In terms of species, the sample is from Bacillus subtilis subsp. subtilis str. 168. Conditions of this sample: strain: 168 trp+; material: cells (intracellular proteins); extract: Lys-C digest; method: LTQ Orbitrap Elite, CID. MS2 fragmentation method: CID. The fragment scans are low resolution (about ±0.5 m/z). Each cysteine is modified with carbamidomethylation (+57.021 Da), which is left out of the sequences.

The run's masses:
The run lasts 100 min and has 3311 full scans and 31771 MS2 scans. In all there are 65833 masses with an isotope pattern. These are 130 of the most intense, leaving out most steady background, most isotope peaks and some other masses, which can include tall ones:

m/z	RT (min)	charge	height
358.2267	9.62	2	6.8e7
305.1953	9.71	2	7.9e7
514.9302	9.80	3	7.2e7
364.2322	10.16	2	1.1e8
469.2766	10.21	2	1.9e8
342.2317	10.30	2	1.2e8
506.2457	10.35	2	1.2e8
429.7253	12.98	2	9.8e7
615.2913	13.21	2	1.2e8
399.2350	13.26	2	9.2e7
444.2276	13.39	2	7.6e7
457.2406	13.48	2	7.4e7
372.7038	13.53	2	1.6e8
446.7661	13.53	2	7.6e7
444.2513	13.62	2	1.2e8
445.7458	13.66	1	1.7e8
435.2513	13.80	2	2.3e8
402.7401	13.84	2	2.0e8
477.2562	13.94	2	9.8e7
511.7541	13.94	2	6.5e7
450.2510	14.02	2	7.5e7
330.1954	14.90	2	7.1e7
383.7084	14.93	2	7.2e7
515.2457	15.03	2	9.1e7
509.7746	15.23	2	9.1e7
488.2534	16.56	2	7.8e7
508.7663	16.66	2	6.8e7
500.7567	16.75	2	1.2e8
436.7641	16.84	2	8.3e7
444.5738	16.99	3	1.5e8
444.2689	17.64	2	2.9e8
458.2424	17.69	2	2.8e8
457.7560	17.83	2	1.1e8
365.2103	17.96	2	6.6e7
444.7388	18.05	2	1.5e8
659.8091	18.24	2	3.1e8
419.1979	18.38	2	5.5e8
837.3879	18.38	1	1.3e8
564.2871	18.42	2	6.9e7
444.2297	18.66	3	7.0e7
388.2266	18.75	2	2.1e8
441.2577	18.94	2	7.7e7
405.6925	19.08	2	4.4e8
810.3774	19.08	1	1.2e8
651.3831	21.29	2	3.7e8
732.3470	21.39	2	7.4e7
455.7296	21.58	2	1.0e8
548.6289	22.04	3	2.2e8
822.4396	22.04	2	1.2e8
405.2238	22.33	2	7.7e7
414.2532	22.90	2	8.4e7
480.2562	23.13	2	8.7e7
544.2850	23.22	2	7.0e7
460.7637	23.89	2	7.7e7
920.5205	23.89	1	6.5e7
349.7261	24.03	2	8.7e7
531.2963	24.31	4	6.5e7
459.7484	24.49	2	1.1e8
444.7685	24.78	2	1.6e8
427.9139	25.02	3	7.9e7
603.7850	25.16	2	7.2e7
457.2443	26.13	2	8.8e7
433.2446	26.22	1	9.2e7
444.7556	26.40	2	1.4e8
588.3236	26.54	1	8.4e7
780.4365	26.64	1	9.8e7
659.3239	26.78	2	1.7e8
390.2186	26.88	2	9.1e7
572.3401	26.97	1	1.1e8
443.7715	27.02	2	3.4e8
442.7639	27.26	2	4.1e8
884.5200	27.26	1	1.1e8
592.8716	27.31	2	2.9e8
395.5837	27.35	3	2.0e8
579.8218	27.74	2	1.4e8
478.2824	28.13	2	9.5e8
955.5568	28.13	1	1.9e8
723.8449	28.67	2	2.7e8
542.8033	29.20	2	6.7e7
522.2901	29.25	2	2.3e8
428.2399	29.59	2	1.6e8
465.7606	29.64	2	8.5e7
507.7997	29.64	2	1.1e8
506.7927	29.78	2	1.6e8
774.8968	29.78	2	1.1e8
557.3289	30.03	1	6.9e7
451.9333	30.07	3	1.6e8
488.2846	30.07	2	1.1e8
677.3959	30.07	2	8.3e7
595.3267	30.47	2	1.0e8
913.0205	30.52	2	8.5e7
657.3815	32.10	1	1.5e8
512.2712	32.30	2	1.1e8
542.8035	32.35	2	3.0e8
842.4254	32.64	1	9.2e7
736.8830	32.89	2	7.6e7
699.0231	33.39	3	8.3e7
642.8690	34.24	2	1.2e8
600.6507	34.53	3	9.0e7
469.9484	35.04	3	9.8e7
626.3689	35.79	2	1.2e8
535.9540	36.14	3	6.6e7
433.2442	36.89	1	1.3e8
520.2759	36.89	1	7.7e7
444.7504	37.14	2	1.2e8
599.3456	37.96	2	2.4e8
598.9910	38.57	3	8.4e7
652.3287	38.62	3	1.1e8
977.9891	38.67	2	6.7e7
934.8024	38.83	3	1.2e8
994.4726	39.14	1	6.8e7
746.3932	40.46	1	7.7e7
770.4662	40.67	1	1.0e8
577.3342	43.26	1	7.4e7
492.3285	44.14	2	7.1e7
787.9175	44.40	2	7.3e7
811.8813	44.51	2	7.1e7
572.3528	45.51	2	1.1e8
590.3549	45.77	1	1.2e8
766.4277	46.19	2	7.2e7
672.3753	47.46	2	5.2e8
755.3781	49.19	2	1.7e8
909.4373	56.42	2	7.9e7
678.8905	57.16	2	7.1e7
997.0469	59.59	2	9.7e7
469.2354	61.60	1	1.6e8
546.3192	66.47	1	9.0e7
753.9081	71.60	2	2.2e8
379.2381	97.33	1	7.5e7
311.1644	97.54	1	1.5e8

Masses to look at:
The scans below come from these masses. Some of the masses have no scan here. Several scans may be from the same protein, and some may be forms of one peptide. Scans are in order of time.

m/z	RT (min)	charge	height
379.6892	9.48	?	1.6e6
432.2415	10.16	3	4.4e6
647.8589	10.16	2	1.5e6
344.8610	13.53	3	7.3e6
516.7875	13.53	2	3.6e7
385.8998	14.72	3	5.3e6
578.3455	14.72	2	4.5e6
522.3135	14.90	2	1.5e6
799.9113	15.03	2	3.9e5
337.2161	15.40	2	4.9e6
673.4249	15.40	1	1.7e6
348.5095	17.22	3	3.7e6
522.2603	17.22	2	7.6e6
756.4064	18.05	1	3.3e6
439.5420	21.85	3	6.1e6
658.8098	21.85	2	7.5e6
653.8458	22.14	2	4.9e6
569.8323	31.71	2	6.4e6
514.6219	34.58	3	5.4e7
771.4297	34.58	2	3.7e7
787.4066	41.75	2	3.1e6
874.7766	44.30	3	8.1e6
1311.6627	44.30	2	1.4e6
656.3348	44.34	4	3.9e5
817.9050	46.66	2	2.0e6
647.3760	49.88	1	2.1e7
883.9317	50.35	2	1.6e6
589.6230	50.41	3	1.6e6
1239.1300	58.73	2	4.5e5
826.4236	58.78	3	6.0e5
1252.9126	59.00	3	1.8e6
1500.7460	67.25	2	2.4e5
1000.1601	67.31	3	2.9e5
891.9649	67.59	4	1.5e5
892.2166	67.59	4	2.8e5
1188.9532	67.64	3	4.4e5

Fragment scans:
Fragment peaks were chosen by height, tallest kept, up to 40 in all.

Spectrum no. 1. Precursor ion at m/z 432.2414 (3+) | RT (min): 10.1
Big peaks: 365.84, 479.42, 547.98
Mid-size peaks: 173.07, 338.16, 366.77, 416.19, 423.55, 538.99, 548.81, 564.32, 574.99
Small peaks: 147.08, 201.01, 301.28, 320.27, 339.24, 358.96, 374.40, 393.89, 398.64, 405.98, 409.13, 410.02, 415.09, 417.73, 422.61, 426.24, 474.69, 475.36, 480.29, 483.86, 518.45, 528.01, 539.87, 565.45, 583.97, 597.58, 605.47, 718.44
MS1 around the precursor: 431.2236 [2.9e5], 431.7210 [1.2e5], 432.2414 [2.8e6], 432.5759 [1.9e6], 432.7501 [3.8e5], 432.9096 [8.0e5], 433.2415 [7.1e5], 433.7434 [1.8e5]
Putative IDs:
#1 TVHPESREVLK, 99%
From: Probable glycine dehydrogenase (decarboxylating) subunit 1 (gcvPA, P54376)
Fragment ions: 479.42 (y8²⁺) | 547.98 (y9²⁺) | 398.64 (y10³⁺) | 201.01 (b2) | 338.16 (b3) | 564.32 (b5) | 518.45 (b9²⁺) | 574.99 (b10²⁺) | 538.99 (y9-H2O²⁺) | 173.07 (a2) | 365.84 (y9³⁺ or y6²⁺) | 565.45 (b5 M+1)

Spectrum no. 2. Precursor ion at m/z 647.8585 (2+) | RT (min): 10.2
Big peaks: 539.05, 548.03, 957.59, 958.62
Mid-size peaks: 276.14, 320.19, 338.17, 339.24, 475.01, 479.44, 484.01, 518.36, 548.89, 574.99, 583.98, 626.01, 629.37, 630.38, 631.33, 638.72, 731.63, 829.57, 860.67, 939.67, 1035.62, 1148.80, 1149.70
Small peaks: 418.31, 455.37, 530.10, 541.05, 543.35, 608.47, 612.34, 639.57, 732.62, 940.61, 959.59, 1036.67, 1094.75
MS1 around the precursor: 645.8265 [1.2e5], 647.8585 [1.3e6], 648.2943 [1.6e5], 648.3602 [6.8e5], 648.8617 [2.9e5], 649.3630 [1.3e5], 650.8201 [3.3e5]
Same neutral mass as scan 1, at another charge and at about the same time. Shared peaks include that scan's b3, b9²⁺, b10²⁺, y8²⁺ and y9²⁺.
Putative IDs:
#1 TVHPESREVLK, 99%
From: Probable glycine dehydrogenase (decarboxylating) subunit 1 (gcvPA, P54376)
Fragment ions: 731.63 (y6) | 860.67 (y7) | 957.59 (y8) | 479.44 (y8²⁺) | 1094.75 (y9) | 548.03 (y9²⁺) | 338.17 (b3) | 1035.62 (b9) | 518.36 (b9²⁺) | 1148.80 (b10) | 574.99 (b10²⁺) | 939.67 (y8-H2O) | 539.05 (y9-H2O²⁺) | 320.19 (b3-H2O) | 418.31 (b4-NH3) | 732.62 (y6 M+1) | 958.62 (y8 M+1) | 1036.67 (b9 M+1) | 1149.70 (b10 M+1)

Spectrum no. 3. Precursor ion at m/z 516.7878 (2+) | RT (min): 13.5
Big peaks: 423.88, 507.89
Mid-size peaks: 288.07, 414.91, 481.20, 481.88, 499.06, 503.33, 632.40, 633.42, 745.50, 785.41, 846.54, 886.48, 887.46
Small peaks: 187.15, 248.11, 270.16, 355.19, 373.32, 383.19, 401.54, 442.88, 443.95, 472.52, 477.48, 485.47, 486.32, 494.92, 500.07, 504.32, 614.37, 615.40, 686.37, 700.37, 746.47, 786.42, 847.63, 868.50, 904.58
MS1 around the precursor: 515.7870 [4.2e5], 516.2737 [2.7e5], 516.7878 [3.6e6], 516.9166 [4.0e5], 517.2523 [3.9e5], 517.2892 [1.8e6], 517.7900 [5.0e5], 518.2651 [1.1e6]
Putative IDs:
#1 ADTLERVTK, 99%
From: Acyl carrier protein (acpA, P80643)
Fragment ions: 248.11 (y2) | 503.33 (y4) | 632.40 (y5) | 745.50 (y6) | 846.54 (y7) | 423.88 (y7²⁺) | 481.20 (y8²⁺) | 187.15 (b2) | 288.07 (b3) | 686.37 (b6) | 785.41 (b7) | 886.48 (b8) | 486.32 (y4-NH3) | 614.37 (y5-H2O) | 615.40 (y5-NH3) | 414.91 (y7-H2O²⁺) | 270.16 (b3-H2O) | 383.19 (b4-H2O) | 868.50 (b8-H2O) | 507.89 (precursor-H2O²⁺) | 504.32 (y4 M+1) | 633.42 (y5 M+1) | 746.47 (y6 M+1) | 786.42 (b7 M+1) | 847.63 (y7 M+1) | 887.46 (b8 M+1)

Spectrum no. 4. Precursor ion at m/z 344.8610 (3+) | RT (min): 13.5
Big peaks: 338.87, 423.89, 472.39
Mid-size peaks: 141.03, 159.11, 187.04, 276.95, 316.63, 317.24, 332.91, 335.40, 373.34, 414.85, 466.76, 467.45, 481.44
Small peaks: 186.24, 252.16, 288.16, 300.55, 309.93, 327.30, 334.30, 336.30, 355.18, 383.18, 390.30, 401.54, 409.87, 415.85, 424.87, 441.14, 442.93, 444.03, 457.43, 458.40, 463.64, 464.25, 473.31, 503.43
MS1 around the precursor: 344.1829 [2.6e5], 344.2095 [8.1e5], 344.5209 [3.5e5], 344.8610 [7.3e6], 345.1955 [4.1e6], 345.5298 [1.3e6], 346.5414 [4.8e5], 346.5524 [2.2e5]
The same neutral mass as scan 3, at another charge and at about the same time. Shared peaks include that scan's b2, b3, y4, y7²⁺ and y8²⁺.
Putative IDs:
#1 ADTLERVTK, 99%
From: Acyl carrier protein (acpA, P80643)
Fragment ions: 503.43 (y4) | 252.16 (y4²⁺) | 316.63 (y5²⁺) | 373.34 (y6²⁺) | 423.89 (y7²⁺) | 481.44 (y8²⁺) | 187.04 (b2) | 288.16 (b3) | 414.85 (y7-H2O²⁺) | 472.39 (y8-H2O²⁺) | 159.11 (a2) | 338.87 (precursor-H2O³⁺)

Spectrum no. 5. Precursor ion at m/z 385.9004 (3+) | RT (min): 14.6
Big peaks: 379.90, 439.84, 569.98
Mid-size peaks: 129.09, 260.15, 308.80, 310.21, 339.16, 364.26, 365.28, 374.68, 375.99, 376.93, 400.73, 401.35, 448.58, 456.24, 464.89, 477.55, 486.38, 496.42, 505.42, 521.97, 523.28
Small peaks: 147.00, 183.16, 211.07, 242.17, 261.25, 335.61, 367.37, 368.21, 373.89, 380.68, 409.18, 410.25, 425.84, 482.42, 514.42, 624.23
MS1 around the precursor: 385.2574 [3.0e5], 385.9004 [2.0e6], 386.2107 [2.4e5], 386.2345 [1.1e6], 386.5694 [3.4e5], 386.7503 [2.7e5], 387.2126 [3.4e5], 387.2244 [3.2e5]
Putative IDs:
#1 QVQAIAREIK, 99%
From: Ribosomal silencing factor RsfS (rsfS, P54457)
Fragment ions: 147.00 (y1) | 260.15 (y2) | 308.80 (y5²⁺) | 365.28 (y6²⁺) | 400.73 (y7²⁺) | 464.89 (y8²⁺) | 514.42 (y9²⁺) | 129.09 (y1-H2O) | 242.17 (y2-H2O) | 211.07 (b2-NH3) | 339.16 (b3-NH3) | 409.18 (b4-H2O) | 410.25 (b4-NH3) | 439.84 (b8-H2O²⁺) | 496.42 (b9-H2O²⁺) | 379.90 (precursor-H2O³⁺)

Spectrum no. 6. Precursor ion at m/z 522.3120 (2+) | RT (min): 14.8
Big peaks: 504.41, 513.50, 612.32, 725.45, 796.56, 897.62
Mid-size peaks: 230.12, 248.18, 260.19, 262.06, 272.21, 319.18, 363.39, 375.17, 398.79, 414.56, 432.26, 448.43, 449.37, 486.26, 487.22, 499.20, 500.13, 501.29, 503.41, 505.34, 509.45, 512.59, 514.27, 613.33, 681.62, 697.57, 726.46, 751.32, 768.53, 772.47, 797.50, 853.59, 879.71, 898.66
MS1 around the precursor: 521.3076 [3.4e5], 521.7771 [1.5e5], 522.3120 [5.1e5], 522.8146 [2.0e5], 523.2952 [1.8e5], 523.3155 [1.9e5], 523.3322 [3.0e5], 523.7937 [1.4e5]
Putative IDs:
#1 RDQVILATK, 99%
From: Aldo-keto reductase YhdN (yhdN, P80874)
Fragment ions: 248.18 (y2) | 319.18 (y3) | 432.26 (y4) | 772.47 (y7) | 272.21 (b2) | 499.20 (b4) | 612.32 (b5) | 725.45 (b6) | 363.39 (b6²⁺) | 796.56 (b7) | 398.79 (b7²⁺) | 897.62 (b8) | 449.37 (b8²⁺) | 230.12 (y2-H2O) | 768.53 (a7) | 513.50 (precursor-H2O²⁺) | 613.33 (b5 M+1) | 726.46 (b6 M+1) | 797.50 (b7 M+1) | 898.66 (b8 M+1)

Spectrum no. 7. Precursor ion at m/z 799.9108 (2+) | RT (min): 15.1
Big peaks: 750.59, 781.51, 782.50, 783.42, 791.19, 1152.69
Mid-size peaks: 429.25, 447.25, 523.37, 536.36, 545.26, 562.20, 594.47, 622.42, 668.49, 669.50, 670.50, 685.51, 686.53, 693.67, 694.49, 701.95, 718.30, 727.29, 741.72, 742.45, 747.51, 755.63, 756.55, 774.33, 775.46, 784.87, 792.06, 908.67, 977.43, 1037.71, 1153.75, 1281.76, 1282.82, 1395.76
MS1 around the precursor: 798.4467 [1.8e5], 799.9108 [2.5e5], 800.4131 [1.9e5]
Putative IDs:
#1 VPGRLVGQTEDENGK, 99%
From: Probable glycine dehydrogenase (decarboxylating) subunit 1 (gcvPA, P54376)
Fragment ions: 447.25 (y4) | 562.20 (y5) | 977.43 (y9) | 701.95 (y13²⁺) | 750.59 (y14²⁺) | 523.37 (b5) | 622.42 (b6) | 908.67 (b9) | 1037.71 (b10) | 1152.69 (b11) | 1281.76 (b12) | 1395.76 (b13) | 429.25 (y4-H2O) | 545.26 (y5-NH3) | 774.33 (y7-H2O) | 594.47 (a6) | 791.19 (precursor-H2O²⁺) | 1153.75 (b11 M+1) | 1282.82 (b12 M+1)

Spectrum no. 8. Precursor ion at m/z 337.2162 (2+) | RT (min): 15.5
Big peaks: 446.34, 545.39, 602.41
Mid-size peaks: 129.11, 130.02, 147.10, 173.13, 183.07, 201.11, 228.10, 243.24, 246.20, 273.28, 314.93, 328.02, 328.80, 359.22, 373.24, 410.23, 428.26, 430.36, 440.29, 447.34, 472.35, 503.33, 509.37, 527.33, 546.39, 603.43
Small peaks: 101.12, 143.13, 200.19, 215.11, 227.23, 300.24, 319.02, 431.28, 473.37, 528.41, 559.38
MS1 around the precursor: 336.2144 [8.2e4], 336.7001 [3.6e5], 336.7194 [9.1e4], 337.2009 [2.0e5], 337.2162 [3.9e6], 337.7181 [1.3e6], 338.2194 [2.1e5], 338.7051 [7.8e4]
Putative IDs:
#1 AGVSIVK, 99%
From: Deoxyribose-phosphate aldolase (deoC, P39121)
Fragment ions: 147.10 (y1) | 246.20 (y2) | 359.22 (y3) | 446.34 (y4) | 545.39 (y5) | 273.28 (y5²⁺) | 602.41 (y6) | 129.11 (b2) | 228.10 (b3) | 527.33 (b6) | 410.23 (b5-H2O) | 509.37 (b6-H2O) | 101.12 (a2) | 200.19 (a3) | 447.34 (y4 M+1) | 546.39 (y5 M+1) | 603.43 (y6 M+1)

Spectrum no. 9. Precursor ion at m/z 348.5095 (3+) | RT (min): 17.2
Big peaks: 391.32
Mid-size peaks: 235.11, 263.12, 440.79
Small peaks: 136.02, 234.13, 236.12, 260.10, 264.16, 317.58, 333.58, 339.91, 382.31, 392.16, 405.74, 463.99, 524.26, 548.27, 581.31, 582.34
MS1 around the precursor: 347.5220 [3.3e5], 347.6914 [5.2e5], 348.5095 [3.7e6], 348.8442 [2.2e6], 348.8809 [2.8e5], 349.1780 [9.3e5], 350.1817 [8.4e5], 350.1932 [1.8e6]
Putative IDs:
#1 YVFDRESK, 99%
From: Fructosamine deglycase FrlB (frlB, O32157)
Fragment ions: 234.13 (y2) | 317.58 (y5²⁺) | 391.32 (y6²⁺) | 235.11 (a2) | 263.12 (b2 or b4²⁺)

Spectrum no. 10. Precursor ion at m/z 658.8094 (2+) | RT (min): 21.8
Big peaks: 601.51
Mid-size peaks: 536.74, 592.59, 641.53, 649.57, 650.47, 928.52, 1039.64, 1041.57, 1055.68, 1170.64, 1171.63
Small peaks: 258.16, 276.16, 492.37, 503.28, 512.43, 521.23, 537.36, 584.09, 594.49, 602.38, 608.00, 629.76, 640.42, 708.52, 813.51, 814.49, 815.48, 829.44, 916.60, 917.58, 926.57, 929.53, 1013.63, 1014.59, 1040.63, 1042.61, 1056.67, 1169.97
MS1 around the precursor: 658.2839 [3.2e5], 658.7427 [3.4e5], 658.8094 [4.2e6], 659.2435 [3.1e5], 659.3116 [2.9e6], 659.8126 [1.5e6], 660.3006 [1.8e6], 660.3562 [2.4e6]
Putative IDs:
#1 DERSYYNLEK, 99%
From: Ribosomal silencing factor RsfS (rsfS, P54457)
Fragment ions: 916.60 (y7) | 601.51 (y9²⁺) | 814.49 (b6) | 928.52 (b7) | 1041.57 (b8) | 1170.64 (b9) | 1055.68 (y8-NH3) | 592.59 (y9-H2O²⁺) | 1013.63 (a8) | 815.48 (b6 M+1) | 917.58 (y7 M+1) | 929.53 (b7 M+1) | 1042.61 (b8 M+1) | 1056.67 (y8-NH3 M+1) | 1171.63 (b9 M+1)

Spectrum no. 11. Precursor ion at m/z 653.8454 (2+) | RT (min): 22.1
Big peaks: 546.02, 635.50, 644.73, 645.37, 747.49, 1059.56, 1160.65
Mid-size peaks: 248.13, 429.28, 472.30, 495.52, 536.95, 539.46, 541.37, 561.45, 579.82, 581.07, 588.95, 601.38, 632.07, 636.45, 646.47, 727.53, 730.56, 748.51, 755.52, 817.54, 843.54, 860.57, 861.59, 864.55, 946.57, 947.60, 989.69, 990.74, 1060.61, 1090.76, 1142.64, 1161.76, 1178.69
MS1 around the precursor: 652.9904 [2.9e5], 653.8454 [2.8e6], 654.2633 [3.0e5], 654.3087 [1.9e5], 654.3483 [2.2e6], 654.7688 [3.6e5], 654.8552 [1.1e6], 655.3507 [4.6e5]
Putative IDs:
#1 SETELTRELTK, 99%
From: Probable glycine dehydrogenase (decarboxylating) subunit 1 (gcvPA, P54376)
Fragment ions: 248.13 (y2) | 747.49 (y6) | 860.57 (y7) | 989.69 (y8) | 495.52 (y8²⁺) | 1090.76 (y9) | 546.02 (y9²⁺) | 817.54 (b7) | 946.57 (b8) | 1059.56 (b9) | 1160.65 (b10) | 581.07 (b10²⁺) | 472.30 (y4-H2O) | 730.56 (y6-NH3) | 843.54 (y7-NH3) | 536.95 (y9-H2O²⁺) | 601.38 (y10-H2O²⁺) | 429.28 (b4-H2O) | 1142.64 (b10-H2O) | 644.73 (precursor-H2O²⁺) | 748.51 (y6 M+1) | 861.59 (y7 M+1) | 947.60 (b8 M+1) | 990.74 (y8 M+1) | 1060.61 (b9 M+1) | 1161.76 (b10 M+1)

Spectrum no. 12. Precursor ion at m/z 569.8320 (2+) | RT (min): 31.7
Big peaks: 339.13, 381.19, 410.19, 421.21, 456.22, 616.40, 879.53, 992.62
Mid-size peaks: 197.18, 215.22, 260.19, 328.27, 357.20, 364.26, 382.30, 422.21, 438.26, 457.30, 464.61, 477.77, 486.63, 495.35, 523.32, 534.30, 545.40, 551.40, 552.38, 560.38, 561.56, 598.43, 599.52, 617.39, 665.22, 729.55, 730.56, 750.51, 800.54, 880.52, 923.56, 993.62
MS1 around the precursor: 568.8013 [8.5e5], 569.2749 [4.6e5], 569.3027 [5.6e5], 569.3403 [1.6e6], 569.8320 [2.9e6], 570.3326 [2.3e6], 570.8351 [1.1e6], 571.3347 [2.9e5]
Putative IDs:
#1 [Gln->pyro-Glu]-QVQAIAREIK, 99%
From: Ribosomal silencing factor RsfS (rsfS, P54457)
Fragment ions: 260.19 (y2) | 545.40 (y4) | 616.40 (y5) | 729.55 (y6) | 800.54 (y7) | 339.13 (b3) | 410.19 (b4) | 523.32 (b5) | 750.51 (b7) | 879.53 (b8) | 992.62 (b9) | 598.43 (y5-H2O) | 495.35 (a5) | 617.39 (y5 M+1) | 730.56 (y6 M+1) | 880.52 (b8 M+1) | 993.62 (b9 M+1)

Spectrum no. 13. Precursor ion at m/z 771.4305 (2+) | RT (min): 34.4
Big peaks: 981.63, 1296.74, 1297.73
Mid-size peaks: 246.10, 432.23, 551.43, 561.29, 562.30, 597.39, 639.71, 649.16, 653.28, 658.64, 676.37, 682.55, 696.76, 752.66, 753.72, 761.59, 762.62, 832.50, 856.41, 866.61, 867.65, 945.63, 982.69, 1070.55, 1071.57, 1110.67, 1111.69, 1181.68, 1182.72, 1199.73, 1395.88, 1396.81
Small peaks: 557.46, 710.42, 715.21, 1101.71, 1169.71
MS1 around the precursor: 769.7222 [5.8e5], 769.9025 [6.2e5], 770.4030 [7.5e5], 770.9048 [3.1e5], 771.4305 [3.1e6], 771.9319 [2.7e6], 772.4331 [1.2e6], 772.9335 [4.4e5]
Putative IDs:
#1 IIVDRLGVDEADVK, 99%
From: Acyl carrier protein (acpA, P80643)
Fragment ions: 246.10 (y2) | 432.23 (y4) | 561.29 (y5) | 676.37 (y6) | 832.50 (y8) | 945.63 (y9) | 1101.71 (y10) | 551.43 (y10²⁺) | 658.64 (y12²⁺) | 715.21 (y13²⁺) | 597.39 (b5) | 710.42 (b6) | 866.61 (b8) | 981.63 (b9) | 1110.67 (b10) | 1181.68 (b11) | 1296.74 (b12) | 1395.88 (b13) | 1199.73 (y11-NH3) | 682.55 (a6) | 562.30 (y5 M+1) | 867.65 (b8 M+1) | 982.69 (b9 M+1) | 1111.69 (b10 M+1) | 1182.72 (b11 M+1) | 1297.73 (b12 M+1) | 1396.81 (b13 M+1)

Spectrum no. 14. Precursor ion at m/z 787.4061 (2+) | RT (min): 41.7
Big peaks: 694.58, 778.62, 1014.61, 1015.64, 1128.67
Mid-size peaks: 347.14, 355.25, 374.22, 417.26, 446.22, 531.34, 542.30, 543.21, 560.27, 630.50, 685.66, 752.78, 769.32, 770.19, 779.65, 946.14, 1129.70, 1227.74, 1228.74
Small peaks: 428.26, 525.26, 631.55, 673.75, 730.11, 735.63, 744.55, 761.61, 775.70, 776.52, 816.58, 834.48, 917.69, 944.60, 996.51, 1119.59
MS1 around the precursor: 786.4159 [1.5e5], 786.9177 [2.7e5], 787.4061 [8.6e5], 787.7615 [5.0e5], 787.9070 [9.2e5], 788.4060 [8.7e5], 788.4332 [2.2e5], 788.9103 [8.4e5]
Putative IDs:
#1 SVCVNPTWVELAAK, 99%
From: Deoxyribose-phosphate aldolase (deoC, P39121)
Fragment ions: 531.34 (y5) | 630.50 (y6) | 816.58 (y7) | 917.69 (y8) | 1014.61 (y9) | 1128.67 (y10) | 1227.74 (y11) | 694.58 (y12²⁺) | 347.14 (b3) | 446.22 (b4) | 560.27 (b5) | 944.60 (b8) | 996.51 (y9-H2O) | 428.26 (b4-H2O) | 542.30 (b5-H2O) | 543.21 (b5-NH3) | 778.62 (precursor-H2O²⁺) | 631.55 (y6 M+1) | 1015.64 (y9 M+1) | 1129.70 (y10 M+1) | 1228.74 (y11 M+1)

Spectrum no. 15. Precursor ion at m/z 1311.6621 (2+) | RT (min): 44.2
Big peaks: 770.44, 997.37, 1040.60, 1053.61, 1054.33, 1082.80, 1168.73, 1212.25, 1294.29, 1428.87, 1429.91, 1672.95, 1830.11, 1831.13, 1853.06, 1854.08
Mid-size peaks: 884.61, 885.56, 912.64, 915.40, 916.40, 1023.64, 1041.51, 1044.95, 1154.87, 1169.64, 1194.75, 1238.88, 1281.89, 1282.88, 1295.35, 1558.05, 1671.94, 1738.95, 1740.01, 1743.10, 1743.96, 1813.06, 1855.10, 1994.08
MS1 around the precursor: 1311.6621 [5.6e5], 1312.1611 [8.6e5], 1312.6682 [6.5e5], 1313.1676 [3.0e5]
Putative IDs:
#1 SINSDLYSANEFIQRNPVQLGEK, 99%
From: Fructosamine deglycase FrlB (frlB, O32157)
Fragment ions: 770.44 (y7) | 884.61 (y8) | 1040.60 (y9) | 1168.73 (y10) | 1281.89 (y11) | 1428.87 (y12) | 1558.05 (y13) | 1671.94 (y14) | 1743.10 (y15) | 1830.11 (y16) | 997.37 (y17²⁺) | 1053.61 (y18²⁺) | 1154.87 (y20²⁺) | 1194.75 (b11) | 1738.95 (b15) | 1853.06 (b16) | 1238.88 (b22²⁺) | 1023.64 (y9-NH3) | 1813.06 (y16-NH3) | 885.56 (y8 M+1) | 1041.51 (y9 M+1) | 1169.64 (y10 M+1) | 1282.88 (y11 M+1) | 1429.91 (y12 M+1) | 1740.01 (b15 M+1) | 1743.96 (y15 M+1) | 1831.13 (y16 M+1)

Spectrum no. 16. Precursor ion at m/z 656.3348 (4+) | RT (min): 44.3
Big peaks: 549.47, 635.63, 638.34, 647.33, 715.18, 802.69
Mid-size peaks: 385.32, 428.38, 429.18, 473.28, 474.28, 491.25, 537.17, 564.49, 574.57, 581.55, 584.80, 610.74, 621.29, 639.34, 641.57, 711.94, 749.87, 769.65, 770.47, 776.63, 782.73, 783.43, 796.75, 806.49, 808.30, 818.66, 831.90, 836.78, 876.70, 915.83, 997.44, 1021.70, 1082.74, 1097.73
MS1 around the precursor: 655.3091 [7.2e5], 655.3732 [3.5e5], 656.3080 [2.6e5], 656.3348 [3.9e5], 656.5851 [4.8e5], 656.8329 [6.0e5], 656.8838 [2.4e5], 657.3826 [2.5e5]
Putative IDs:
#1 SINSDLYSANEFIQRNPVQLGEK, 99%
From: Fructosamine deglycase FrlB (frlB, O32157)
Fragment ions: 770.47 (y7) | 584.80 (y10²⁺) | 641.57 (y11²⁺) | 715.18 (y12²⁺) | 836.78 (y14²⁺) | 915.83 (y16²⁺) | 997.44 (y17²⁺) | 808.30 (y21³⁺) | 429.18 (y4-NH3)

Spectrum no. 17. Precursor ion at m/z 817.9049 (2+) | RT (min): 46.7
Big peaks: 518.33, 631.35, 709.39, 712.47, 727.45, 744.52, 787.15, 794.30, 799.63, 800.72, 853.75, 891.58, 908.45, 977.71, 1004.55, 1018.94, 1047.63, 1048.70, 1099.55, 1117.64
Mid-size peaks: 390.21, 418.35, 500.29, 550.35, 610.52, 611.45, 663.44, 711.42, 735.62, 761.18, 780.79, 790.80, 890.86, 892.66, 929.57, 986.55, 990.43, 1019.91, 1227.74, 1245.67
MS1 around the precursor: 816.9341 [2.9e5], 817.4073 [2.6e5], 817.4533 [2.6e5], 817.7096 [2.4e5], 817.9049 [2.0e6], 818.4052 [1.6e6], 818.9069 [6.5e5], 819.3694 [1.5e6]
Putative IDs:
#1 IATVGDAVNYIQNQQ[Deamidated], 65%
#2 IATVGDAVNYIQNQ[Deamidated]Q, 15%
#3 IATVGDAVNYIQN[Deamidated]QQ, 10%
Too few site-determining ions to place the modification firmly.
From: Acyl carrier protein (acpA, P80643)
Fragment ions under the best match: 390.21 (y3) | 518.33 (y4) | 631.35 (y5) | 794.30 (y6) | 908.45 (y7) | 727.45 (b8) | 1004.55 (b10) | 1117.64 (b11) | 1245.67 (b12) | 500.29 (y4-H2O) | 990.43 (y8-NH3) | 709.39 (b8-H2O) | 986.55 (b10-H2O) | 1227.74 (b12-H2O)

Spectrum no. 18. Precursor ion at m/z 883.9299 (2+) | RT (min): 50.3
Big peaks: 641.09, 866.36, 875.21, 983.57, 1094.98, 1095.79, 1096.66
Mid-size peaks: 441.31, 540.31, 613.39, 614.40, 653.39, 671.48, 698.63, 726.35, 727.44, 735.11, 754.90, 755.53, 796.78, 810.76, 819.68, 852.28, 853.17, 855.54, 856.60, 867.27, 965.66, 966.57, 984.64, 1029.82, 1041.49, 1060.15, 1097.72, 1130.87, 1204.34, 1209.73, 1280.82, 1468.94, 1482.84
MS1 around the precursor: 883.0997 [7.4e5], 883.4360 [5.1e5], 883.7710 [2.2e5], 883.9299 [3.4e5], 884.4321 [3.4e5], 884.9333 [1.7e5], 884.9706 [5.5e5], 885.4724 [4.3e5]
Putative IDs:
#1 EEIDALIQELGDRHE, 99%
From: Probable glycine dehydrogenase (decarboxylating) subunit 1 (gcvPA, P54376)
Fragment ions: 441.31 (y3) | 613.39 (y5) | 726.35 (y6) | 855.54 (y7) | 983.57 (y8) | 1096.66 (y9) | 1209.73 (y10) | 1280.82 (y11) | 641.09 (y11²⁺) | 698.63 (y12²⁺) | 754.90 (y13²⁺) | 819.68 (y14²⁺) | 671.48 (b6) | 1041.49 (b9) | 1482.84 (b13) | 966.57 (y8-NH3) | 540.31 (b5-H2O) | 653.39 (b6-H2O) | 875.21 (precursor-H2O²⁺) | 614.40 (y5 M+1) | 727.44 (y6 M+1) | 856.60 (y7 M+1) | 984.64 (y8 M+1) | 1097.72 (y9 M+1)

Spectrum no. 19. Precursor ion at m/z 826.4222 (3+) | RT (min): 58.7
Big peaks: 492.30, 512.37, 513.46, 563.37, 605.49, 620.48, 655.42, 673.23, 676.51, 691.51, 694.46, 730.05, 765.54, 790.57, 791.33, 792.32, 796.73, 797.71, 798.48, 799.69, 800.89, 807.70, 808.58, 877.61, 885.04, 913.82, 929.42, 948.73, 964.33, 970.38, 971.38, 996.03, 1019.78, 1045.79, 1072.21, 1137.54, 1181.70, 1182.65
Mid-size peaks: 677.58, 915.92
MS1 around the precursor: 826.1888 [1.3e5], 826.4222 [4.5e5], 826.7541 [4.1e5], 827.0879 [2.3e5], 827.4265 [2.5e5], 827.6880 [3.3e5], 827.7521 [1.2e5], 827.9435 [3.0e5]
Putative IDs:
#1 ATSNICSNQALNALAASVAMTALGK, 90%
From: Probable glycine dehydrogenase (decarboxylating) subunit 1 (gcvPA, P54376)
Fragment ions: 620.48 (y6) | 691.51 (y7) | 790.57 (y8) | 877.61 (y9) | 948.73 (y10) | 1019.78 (y11) | 915.92 (y19²⁺) | 996.03 (y20²⁺) | 730.05 (b14²⁺) | 765.54 (b15²⁺) | 800.89 (b16²⁺) | 1045.79 (b21²⁺) | 1137.54 (b23²⁺)

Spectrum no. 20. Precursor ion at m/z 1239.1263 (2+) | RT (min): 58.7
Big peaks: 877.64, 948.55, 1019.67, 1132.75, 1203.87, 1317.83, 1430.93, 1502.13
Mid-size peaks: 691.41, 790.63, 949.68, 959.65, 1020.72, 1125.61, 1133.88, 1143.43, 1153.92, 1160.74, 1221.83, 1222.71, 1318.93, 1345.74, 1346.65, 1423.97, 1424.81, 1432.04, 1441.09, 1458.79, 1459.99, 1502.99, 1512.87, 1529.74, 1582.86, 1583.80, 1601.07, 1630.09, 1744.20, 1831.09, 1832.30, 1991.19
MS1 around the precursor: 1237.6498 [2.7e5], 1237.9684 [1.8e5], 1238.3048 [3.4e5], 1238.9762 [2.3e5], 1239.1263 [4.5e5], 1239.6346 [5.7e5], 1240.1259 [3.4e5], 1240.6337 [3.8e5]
The same neutral mass as scan 19, in a different charge state and at about the same time. Shared peaks include scan 19's y7, y8, y9, y10 and y11.
Putative IDs:
#1 ATSNICSNQALNALAASVAMTALGK, 99%
From: Probable glycine dehydrogenase (decarboxylating) subunit 1 (gcvPA, P54376)
Fragment ions: 691.41 (y7) | 790.63 (y8) | 877.64 (y9) | 948.55 (y10) | 1019.67 (y11) | 1132.75 (y12) | 1203.87 (y13) | 1317.83 (y14) | 1430.93 (y15) | 1502.13 (y16) | 1630.09 (y17) | 1744.20 (y18) | 1831.09 (y19) | 1991.19 (y20) | 1160.74 (b11) | 1345.74 (b13) | 1458.79 (b14) | 1529.74 (b15) | 1601.07 (b16) | 959.65 (b9-NH3) | 1143.43 (b11-NH3) | 1512.87 (b15-NH3) | 1582.86 (b16-H2O) | 949.68 (y10 M+1) | 1020.72 (y11 M+1) | 1133.88 (y12 M+1) | 1318.93 (y14 M+1) | 1346.65 (b13 M+1) | 1432.04 (y15 M+1) | 1502.99 (y16 M+1) | 1583.80 (b16-H2O M+1)

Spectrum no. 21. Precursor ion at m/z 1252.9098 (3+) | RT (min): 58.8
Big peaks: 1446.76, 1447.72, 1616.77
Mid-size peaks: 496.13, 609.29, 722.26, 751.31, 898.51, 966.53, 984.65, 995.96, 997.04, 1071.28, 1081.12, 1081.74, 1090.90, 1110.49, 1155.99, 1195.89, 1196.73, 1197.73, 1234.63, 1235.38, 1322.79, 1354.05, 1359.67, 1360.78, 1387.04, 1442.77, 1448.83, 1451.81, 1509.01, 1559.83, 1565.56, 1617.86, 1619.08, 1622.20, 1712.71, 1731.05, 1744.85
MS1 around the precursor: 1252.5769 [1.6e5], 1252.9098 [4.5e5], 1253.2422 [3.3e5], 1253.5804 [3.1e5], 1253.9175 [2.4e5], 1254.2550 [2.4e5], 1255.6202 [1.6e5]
Putative IDs:
#1 EPTADLLDEKPQ[Deamidated]QSDETELGISYDEIDDYLEGK, 40%
#2 EPTADLLDEKPQQ[Deamidated]SDETELGISYDEIDDYLEGK, 40%
#3 none of these, 20%
Too few site-determining ions to place the modification firmly.
From: NH(3)-dependent NAD(+) synthetase (nadE, P08164), if the peptide is right
Fragment ions under the best match: 1081.74 (y9) | 1196.73 (y10) | 1359.67 (y11) | 1446.76 (y12) | 1559.83 (y13) | 1616.77 (y14) | 1387.04 (y24²⁺) | 1451.81 (y25²⁺) | 1622.20 (y28²⁺) | 984.65 (b9) | 1071.28 (b19²⁺) | 1155.99 (b21²⁺) | 1442.77 (y25-H2O²⁺) | 966.53 (b9-H2O) | 609.29 (y5 or b6-H2O) | 1197.73 (y10 M+1) | 1360.78 (y11 M+1) | 1447.72 (y12 M+1) | 1617.86 (y14 M+1)

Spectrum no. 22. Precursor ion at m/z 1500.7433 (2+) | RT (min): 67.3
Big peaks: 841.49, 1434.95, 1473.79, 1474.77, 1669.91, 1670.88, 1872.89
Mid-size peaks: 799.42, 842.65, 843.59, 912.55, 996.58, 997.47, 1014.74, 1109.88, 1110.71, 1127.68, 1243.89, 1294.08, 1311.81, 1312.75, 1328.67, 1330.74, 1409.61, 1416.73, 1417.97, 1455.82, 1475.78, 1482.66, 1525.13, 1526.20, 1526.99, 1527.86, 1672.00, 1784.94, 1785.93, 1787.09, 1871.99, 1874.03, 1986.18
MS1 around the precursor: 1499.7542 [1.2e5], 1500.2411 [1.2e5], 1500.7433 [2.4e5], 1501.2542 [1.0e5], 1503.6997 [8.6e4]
Putative IDs:
#1 DINTILENTISDPVGPEFMAPPTREEI at M+2, 90%
From: Aldo-keto reductase YhdN (yhdN, P80874)
Fragment ions: 841.49 (y7) | 912.55 (y8) | 1416.73 (y12) | 1473.79 (y13) | 1669.91 (y15) | 1784.94 (y16) | 1871.99 (y17) | 1328.67 (y24²⁺) | 799.42 (b7) | 1014.74 (b9) | 1127.68 (b10) | 1455.82 (y13-H2O) | 996.58 (b9-H2O) | 1311.81 (b12-H2O) | 1312.75 (b12-NH3) | 842.65 (y7 M+1)

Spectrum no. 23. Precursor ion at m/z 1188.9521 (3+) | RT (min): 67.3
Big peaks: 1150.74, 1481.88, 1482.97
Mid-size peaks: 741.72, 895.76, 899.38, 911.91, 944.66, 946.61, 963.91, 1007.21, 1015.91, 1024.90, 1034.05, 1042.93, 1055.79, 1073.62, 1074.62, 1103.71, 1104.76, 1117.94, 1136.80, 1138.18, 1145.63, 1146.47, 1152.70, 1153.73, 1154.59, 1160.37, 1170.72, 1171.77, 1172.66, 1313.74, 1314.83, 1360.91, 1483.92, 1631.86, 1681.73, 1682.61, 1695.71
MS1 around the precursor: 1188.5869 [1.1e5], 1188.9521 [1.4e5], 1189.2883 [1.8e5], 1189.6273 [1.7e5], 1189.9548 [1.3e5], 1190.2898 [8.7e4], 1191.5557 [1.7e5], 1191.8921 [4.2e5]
Putative IDs:
#1 TSIETIRAALDQGITLIDTAPAYGFGQSEEIVGK, 90%
From: Aldo-keto reductase YhdN (yhdN, P80874)
Fragment ions: 946.61 (y9) | 1150.74 (y11) | 1313.74 (y12) | 1481.88 (y14) | 741.72 (y14²⁺) | 899.38 (b17²⁺) | 1007.21 (b19²⁺) | 1042.93 (b20²⁺) | 1631.86 (b31²⁺) | 1681.73 (b32²⁺) | 1153.73 (b11-H2O) | 1117.94 (b22-H2O²⁺) | 1314.83 (y12 M+1) | 1482.97 (y14 M+1)

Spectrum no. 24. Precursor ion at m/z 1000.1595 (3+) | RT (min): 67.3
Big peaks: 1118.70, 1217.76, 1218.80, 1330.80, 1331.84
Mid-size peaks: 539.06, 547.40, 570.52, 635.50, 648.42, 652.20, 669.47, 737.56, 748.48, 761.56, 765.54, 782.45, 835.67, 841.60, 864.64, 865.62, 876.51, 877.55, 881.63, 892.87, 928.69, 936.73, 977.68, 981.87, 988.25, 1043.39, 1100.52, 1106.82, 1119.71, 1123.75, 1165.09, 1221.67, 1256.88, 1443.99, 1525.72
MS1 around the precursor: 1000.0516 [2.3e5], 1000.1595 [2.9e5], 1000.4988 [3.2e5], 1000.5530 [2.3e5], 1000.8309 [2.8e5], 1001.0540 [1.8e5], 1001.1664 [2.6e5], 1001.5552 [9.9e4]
Putative IDs:
#1 DINTILENTISDPVGPEFMAPPTREEI, 90%
From: Aldo-keto reductase YhdN (yhdN, P80874)
Fragment ions: 841.60 (y7) | 737.56 (y13²⁺) | 835.67 (y15²⁺) | 892.87 (y16²⁺) | 936.73 (y17²⁺) | 1100.52 (y20²⁺) | 1165.09 (y21²⁺) | 1221.67 (y22²⁺) | 1525.72 (b14) | 782.45 (b7-NH3) | 1043.39 (y9 or y19²⁺)

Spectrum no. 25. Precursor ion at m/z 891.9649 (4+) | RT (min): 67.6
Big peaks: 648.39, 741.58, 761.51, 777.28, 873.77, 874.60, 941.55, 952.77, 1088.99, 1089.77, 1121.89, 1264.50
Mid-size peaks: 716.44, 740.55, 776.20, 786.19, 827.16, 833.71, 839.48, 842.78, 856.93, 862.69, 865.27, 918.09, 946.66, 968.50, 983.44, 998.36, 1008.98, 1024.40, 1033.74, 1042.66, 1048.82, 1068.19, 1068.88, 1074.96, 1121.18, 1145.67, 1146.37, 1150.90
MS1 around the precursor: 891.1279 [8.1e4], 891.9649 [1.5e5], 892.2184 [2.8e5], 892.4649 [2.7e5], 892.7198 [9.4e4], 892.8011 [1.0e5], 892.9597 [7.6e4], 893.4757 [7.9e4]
The same neutral mass as scan 23, in a different charge state and at about the same time. The peaks in common include scan 23's b20²⁺, y9 and y14²⁺.
Putative IDs:
#1 TSIETIRAALDQGITLIDTAPAYGFGQSEEIVGK, 90%
From: Aldo-keto reductase YhdN (yhdN, P80874)
Fragment ions: 761.51 (y7) | 946.66 (y9) | 741.58 (y14²⁺) | 941.55 (y18²⁺) | 1048.82 (y20²⁺) | 1088.99 (y31³⁺) | 786.19 (b15²⁺) | 842.78 (b16²⁺) | 1042.66 (b20²⁺) | 1033.74 (b20-H2O²⁺) | 998.36 (y19²⁺ or b19-H2O²⁺)

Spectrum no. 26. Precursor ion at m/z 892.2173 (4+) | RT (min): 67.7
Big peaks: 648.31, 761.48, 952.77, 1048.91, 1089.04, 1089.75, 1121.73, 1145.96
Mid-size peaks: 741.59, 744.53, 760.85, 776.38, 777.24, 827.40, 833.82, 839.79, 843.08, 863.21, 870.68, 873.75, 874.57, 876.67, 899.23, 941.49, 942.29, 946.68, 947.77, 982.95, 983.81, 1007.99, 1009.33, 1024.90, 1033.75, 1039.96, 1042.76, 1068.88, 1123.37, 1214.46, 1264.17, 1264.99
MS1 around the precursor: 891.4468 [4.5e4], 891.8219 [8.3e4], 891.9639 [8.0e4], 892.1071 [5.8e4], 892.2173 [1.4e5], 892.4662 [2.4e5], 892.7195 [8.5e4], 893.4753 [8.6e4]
Putative IDs:
#1 TSIETIRAALDQGITLIDTAPAYGFGQSEEIVGK at M+1, 35%
#2 none of these, 65%
From: Aldo-keto reductase YhdN (yhdN, P80874), if the peptide is right
Fragment ions: 761.48 (y7) | 946.68 (y9) | 741.59 (y14²⁺) | 827.40 (y16²⁺) | 941.49 (y18²⁺) | 1048.91 (y20²⁺) | 1089.04 (y31³⁺) | 899.23 (b17²⁺) | 1042.76 (b20²⁺) | 1033.75 (b20-H2O²⁺)

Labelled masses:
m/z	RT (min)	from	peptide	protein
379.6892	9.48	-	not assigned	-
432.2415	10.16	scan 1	TVHPESREVLK	gcvPA
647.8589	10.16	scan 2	TVHPESREVLK	gcvPA
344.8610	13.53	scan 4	ADTLERVTK	acpA
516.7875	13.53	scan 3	ADTLERVTK	acpA
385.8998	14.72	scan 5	QVQAIAREIK	rsfS
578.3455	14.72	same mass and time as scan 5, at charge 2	QVQAIAREIK	rsfS
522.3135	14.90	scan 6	RDQVILATK	yhdN
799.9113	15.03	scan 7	VPGRLVGQTEDENGK	gcvPA
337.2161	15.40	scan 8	AGVSIVK	deoC
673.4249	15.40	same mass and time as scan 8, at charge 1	AGVSIVK	deoC
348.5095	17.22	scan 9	YVFDRESK	frlB
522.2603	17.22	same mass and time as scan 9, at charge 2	YVFDRESK	frlB
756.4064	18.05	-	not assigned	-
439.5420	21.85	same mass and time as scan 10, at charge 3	DERSYYNLEK	rsfS
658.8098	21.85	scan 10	DERSYYNLEK	rsfS
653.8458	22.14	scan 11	SETELTRELTK	gcvPA
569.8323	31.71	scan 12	[Gln->pyro-Glu]-QVQAIAREIK	rsfS
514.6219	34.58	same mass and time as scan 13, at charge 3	IIVDRLGVDEADVK	acpA
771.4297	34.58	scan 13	IIVDRLGVDEADVK	acpA
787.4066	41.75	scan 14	SVCVNPTWVELAAK	deoC
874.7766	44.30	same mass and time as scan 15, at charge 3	SINSDLYSANEFIQRNPVQLGEK	frlB
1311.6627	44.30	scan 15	SINSDLYSANEFIQRNPVQLGEK	frlB
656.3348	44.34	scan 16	SINSDLYSANEFIQRNPVQLGEK	frlB
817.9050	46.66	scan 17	IATVGDAVNYIQNQQ[Deamidated] (site uncertain)	acpA
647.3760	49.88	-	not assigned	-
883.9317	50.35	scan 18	EEIDALIQELGDRHE	gcvPA
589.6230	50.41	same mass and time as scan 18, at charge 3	EEIDALIQELGDRHE	gcvPA
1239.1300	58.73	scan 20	ATSNICSNQALNALAASVAMTALGK	gcvPA
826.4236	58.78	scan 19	ATSNICSNQALNALAASVAMTALGK	gcvPA
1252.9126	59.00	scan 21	EPTADLLDEKPQ[Deamidated]QSDETELGISYDEIDDYLEGK (only a guess)	nadE, if the peptide is right
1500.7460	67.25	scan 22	DINTILENTISDPVGPEFMAPPTREEI at M+2	yhdN
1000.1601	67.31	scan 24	DINTILENTISDPVGPEFMAPPTREEI	yhdN
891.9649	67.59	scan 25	TSIETIRAALDQGITLIDTAPAYGFGQSEEIVGK	yhdN
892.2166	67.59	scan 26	TSIETIRAALDQGITLIDTAPAYGFGQSEEIVGK at M+1 (only a guess)	yhdN, if the peptide is right
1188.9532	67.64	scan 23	TSIETIRAALDQGITLIDTAPAYGFGQSEEIVGK	yhdN

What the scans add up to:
- Scans 1, 2, 7, 11, 18, 19 and 20: 5 peptides of Probable glycine dehydrogenase (decarboxylating) subunit 1 (gcvPA, P54376). These scans cover residues 49-59, 163-173, 291-305, 324-348 and 434-448 of its 448 residues.
- Scans 3, 4, 13 and 17: 3 peptides of Acyl carrier protein (acpA, P80643). These scans cover residues 2-24 and 63-77 of its 77 residues.
- Scans 5, 10 and 12: 2 peptides of Ribosomal silencing factor RsfS (rsfS, P54457). These scans cover residues 47-56 and 93-102 of its 118 residues.
- Scans 6, 22, 23, 24 and 25: 3 peptides of Aldo-keto reductase YhdN (yhdN, P80874). These scans cover residues 35-68, 76-84 and 305-331 of its 331 residues. Scan 26 may belong here too.
- Scans 8 and 14: 2 peptides of Deoxyribose-phosphate aldolase (deoC, P39121). These scans cover residues 35-48 and 207-213 of its 223 residues.
- Scans 9, 15 and 16: 2 peptides of Fructosamine deglycase FrlB (frlB, O32157). These scans cover residues 44-74 of its 328 residues.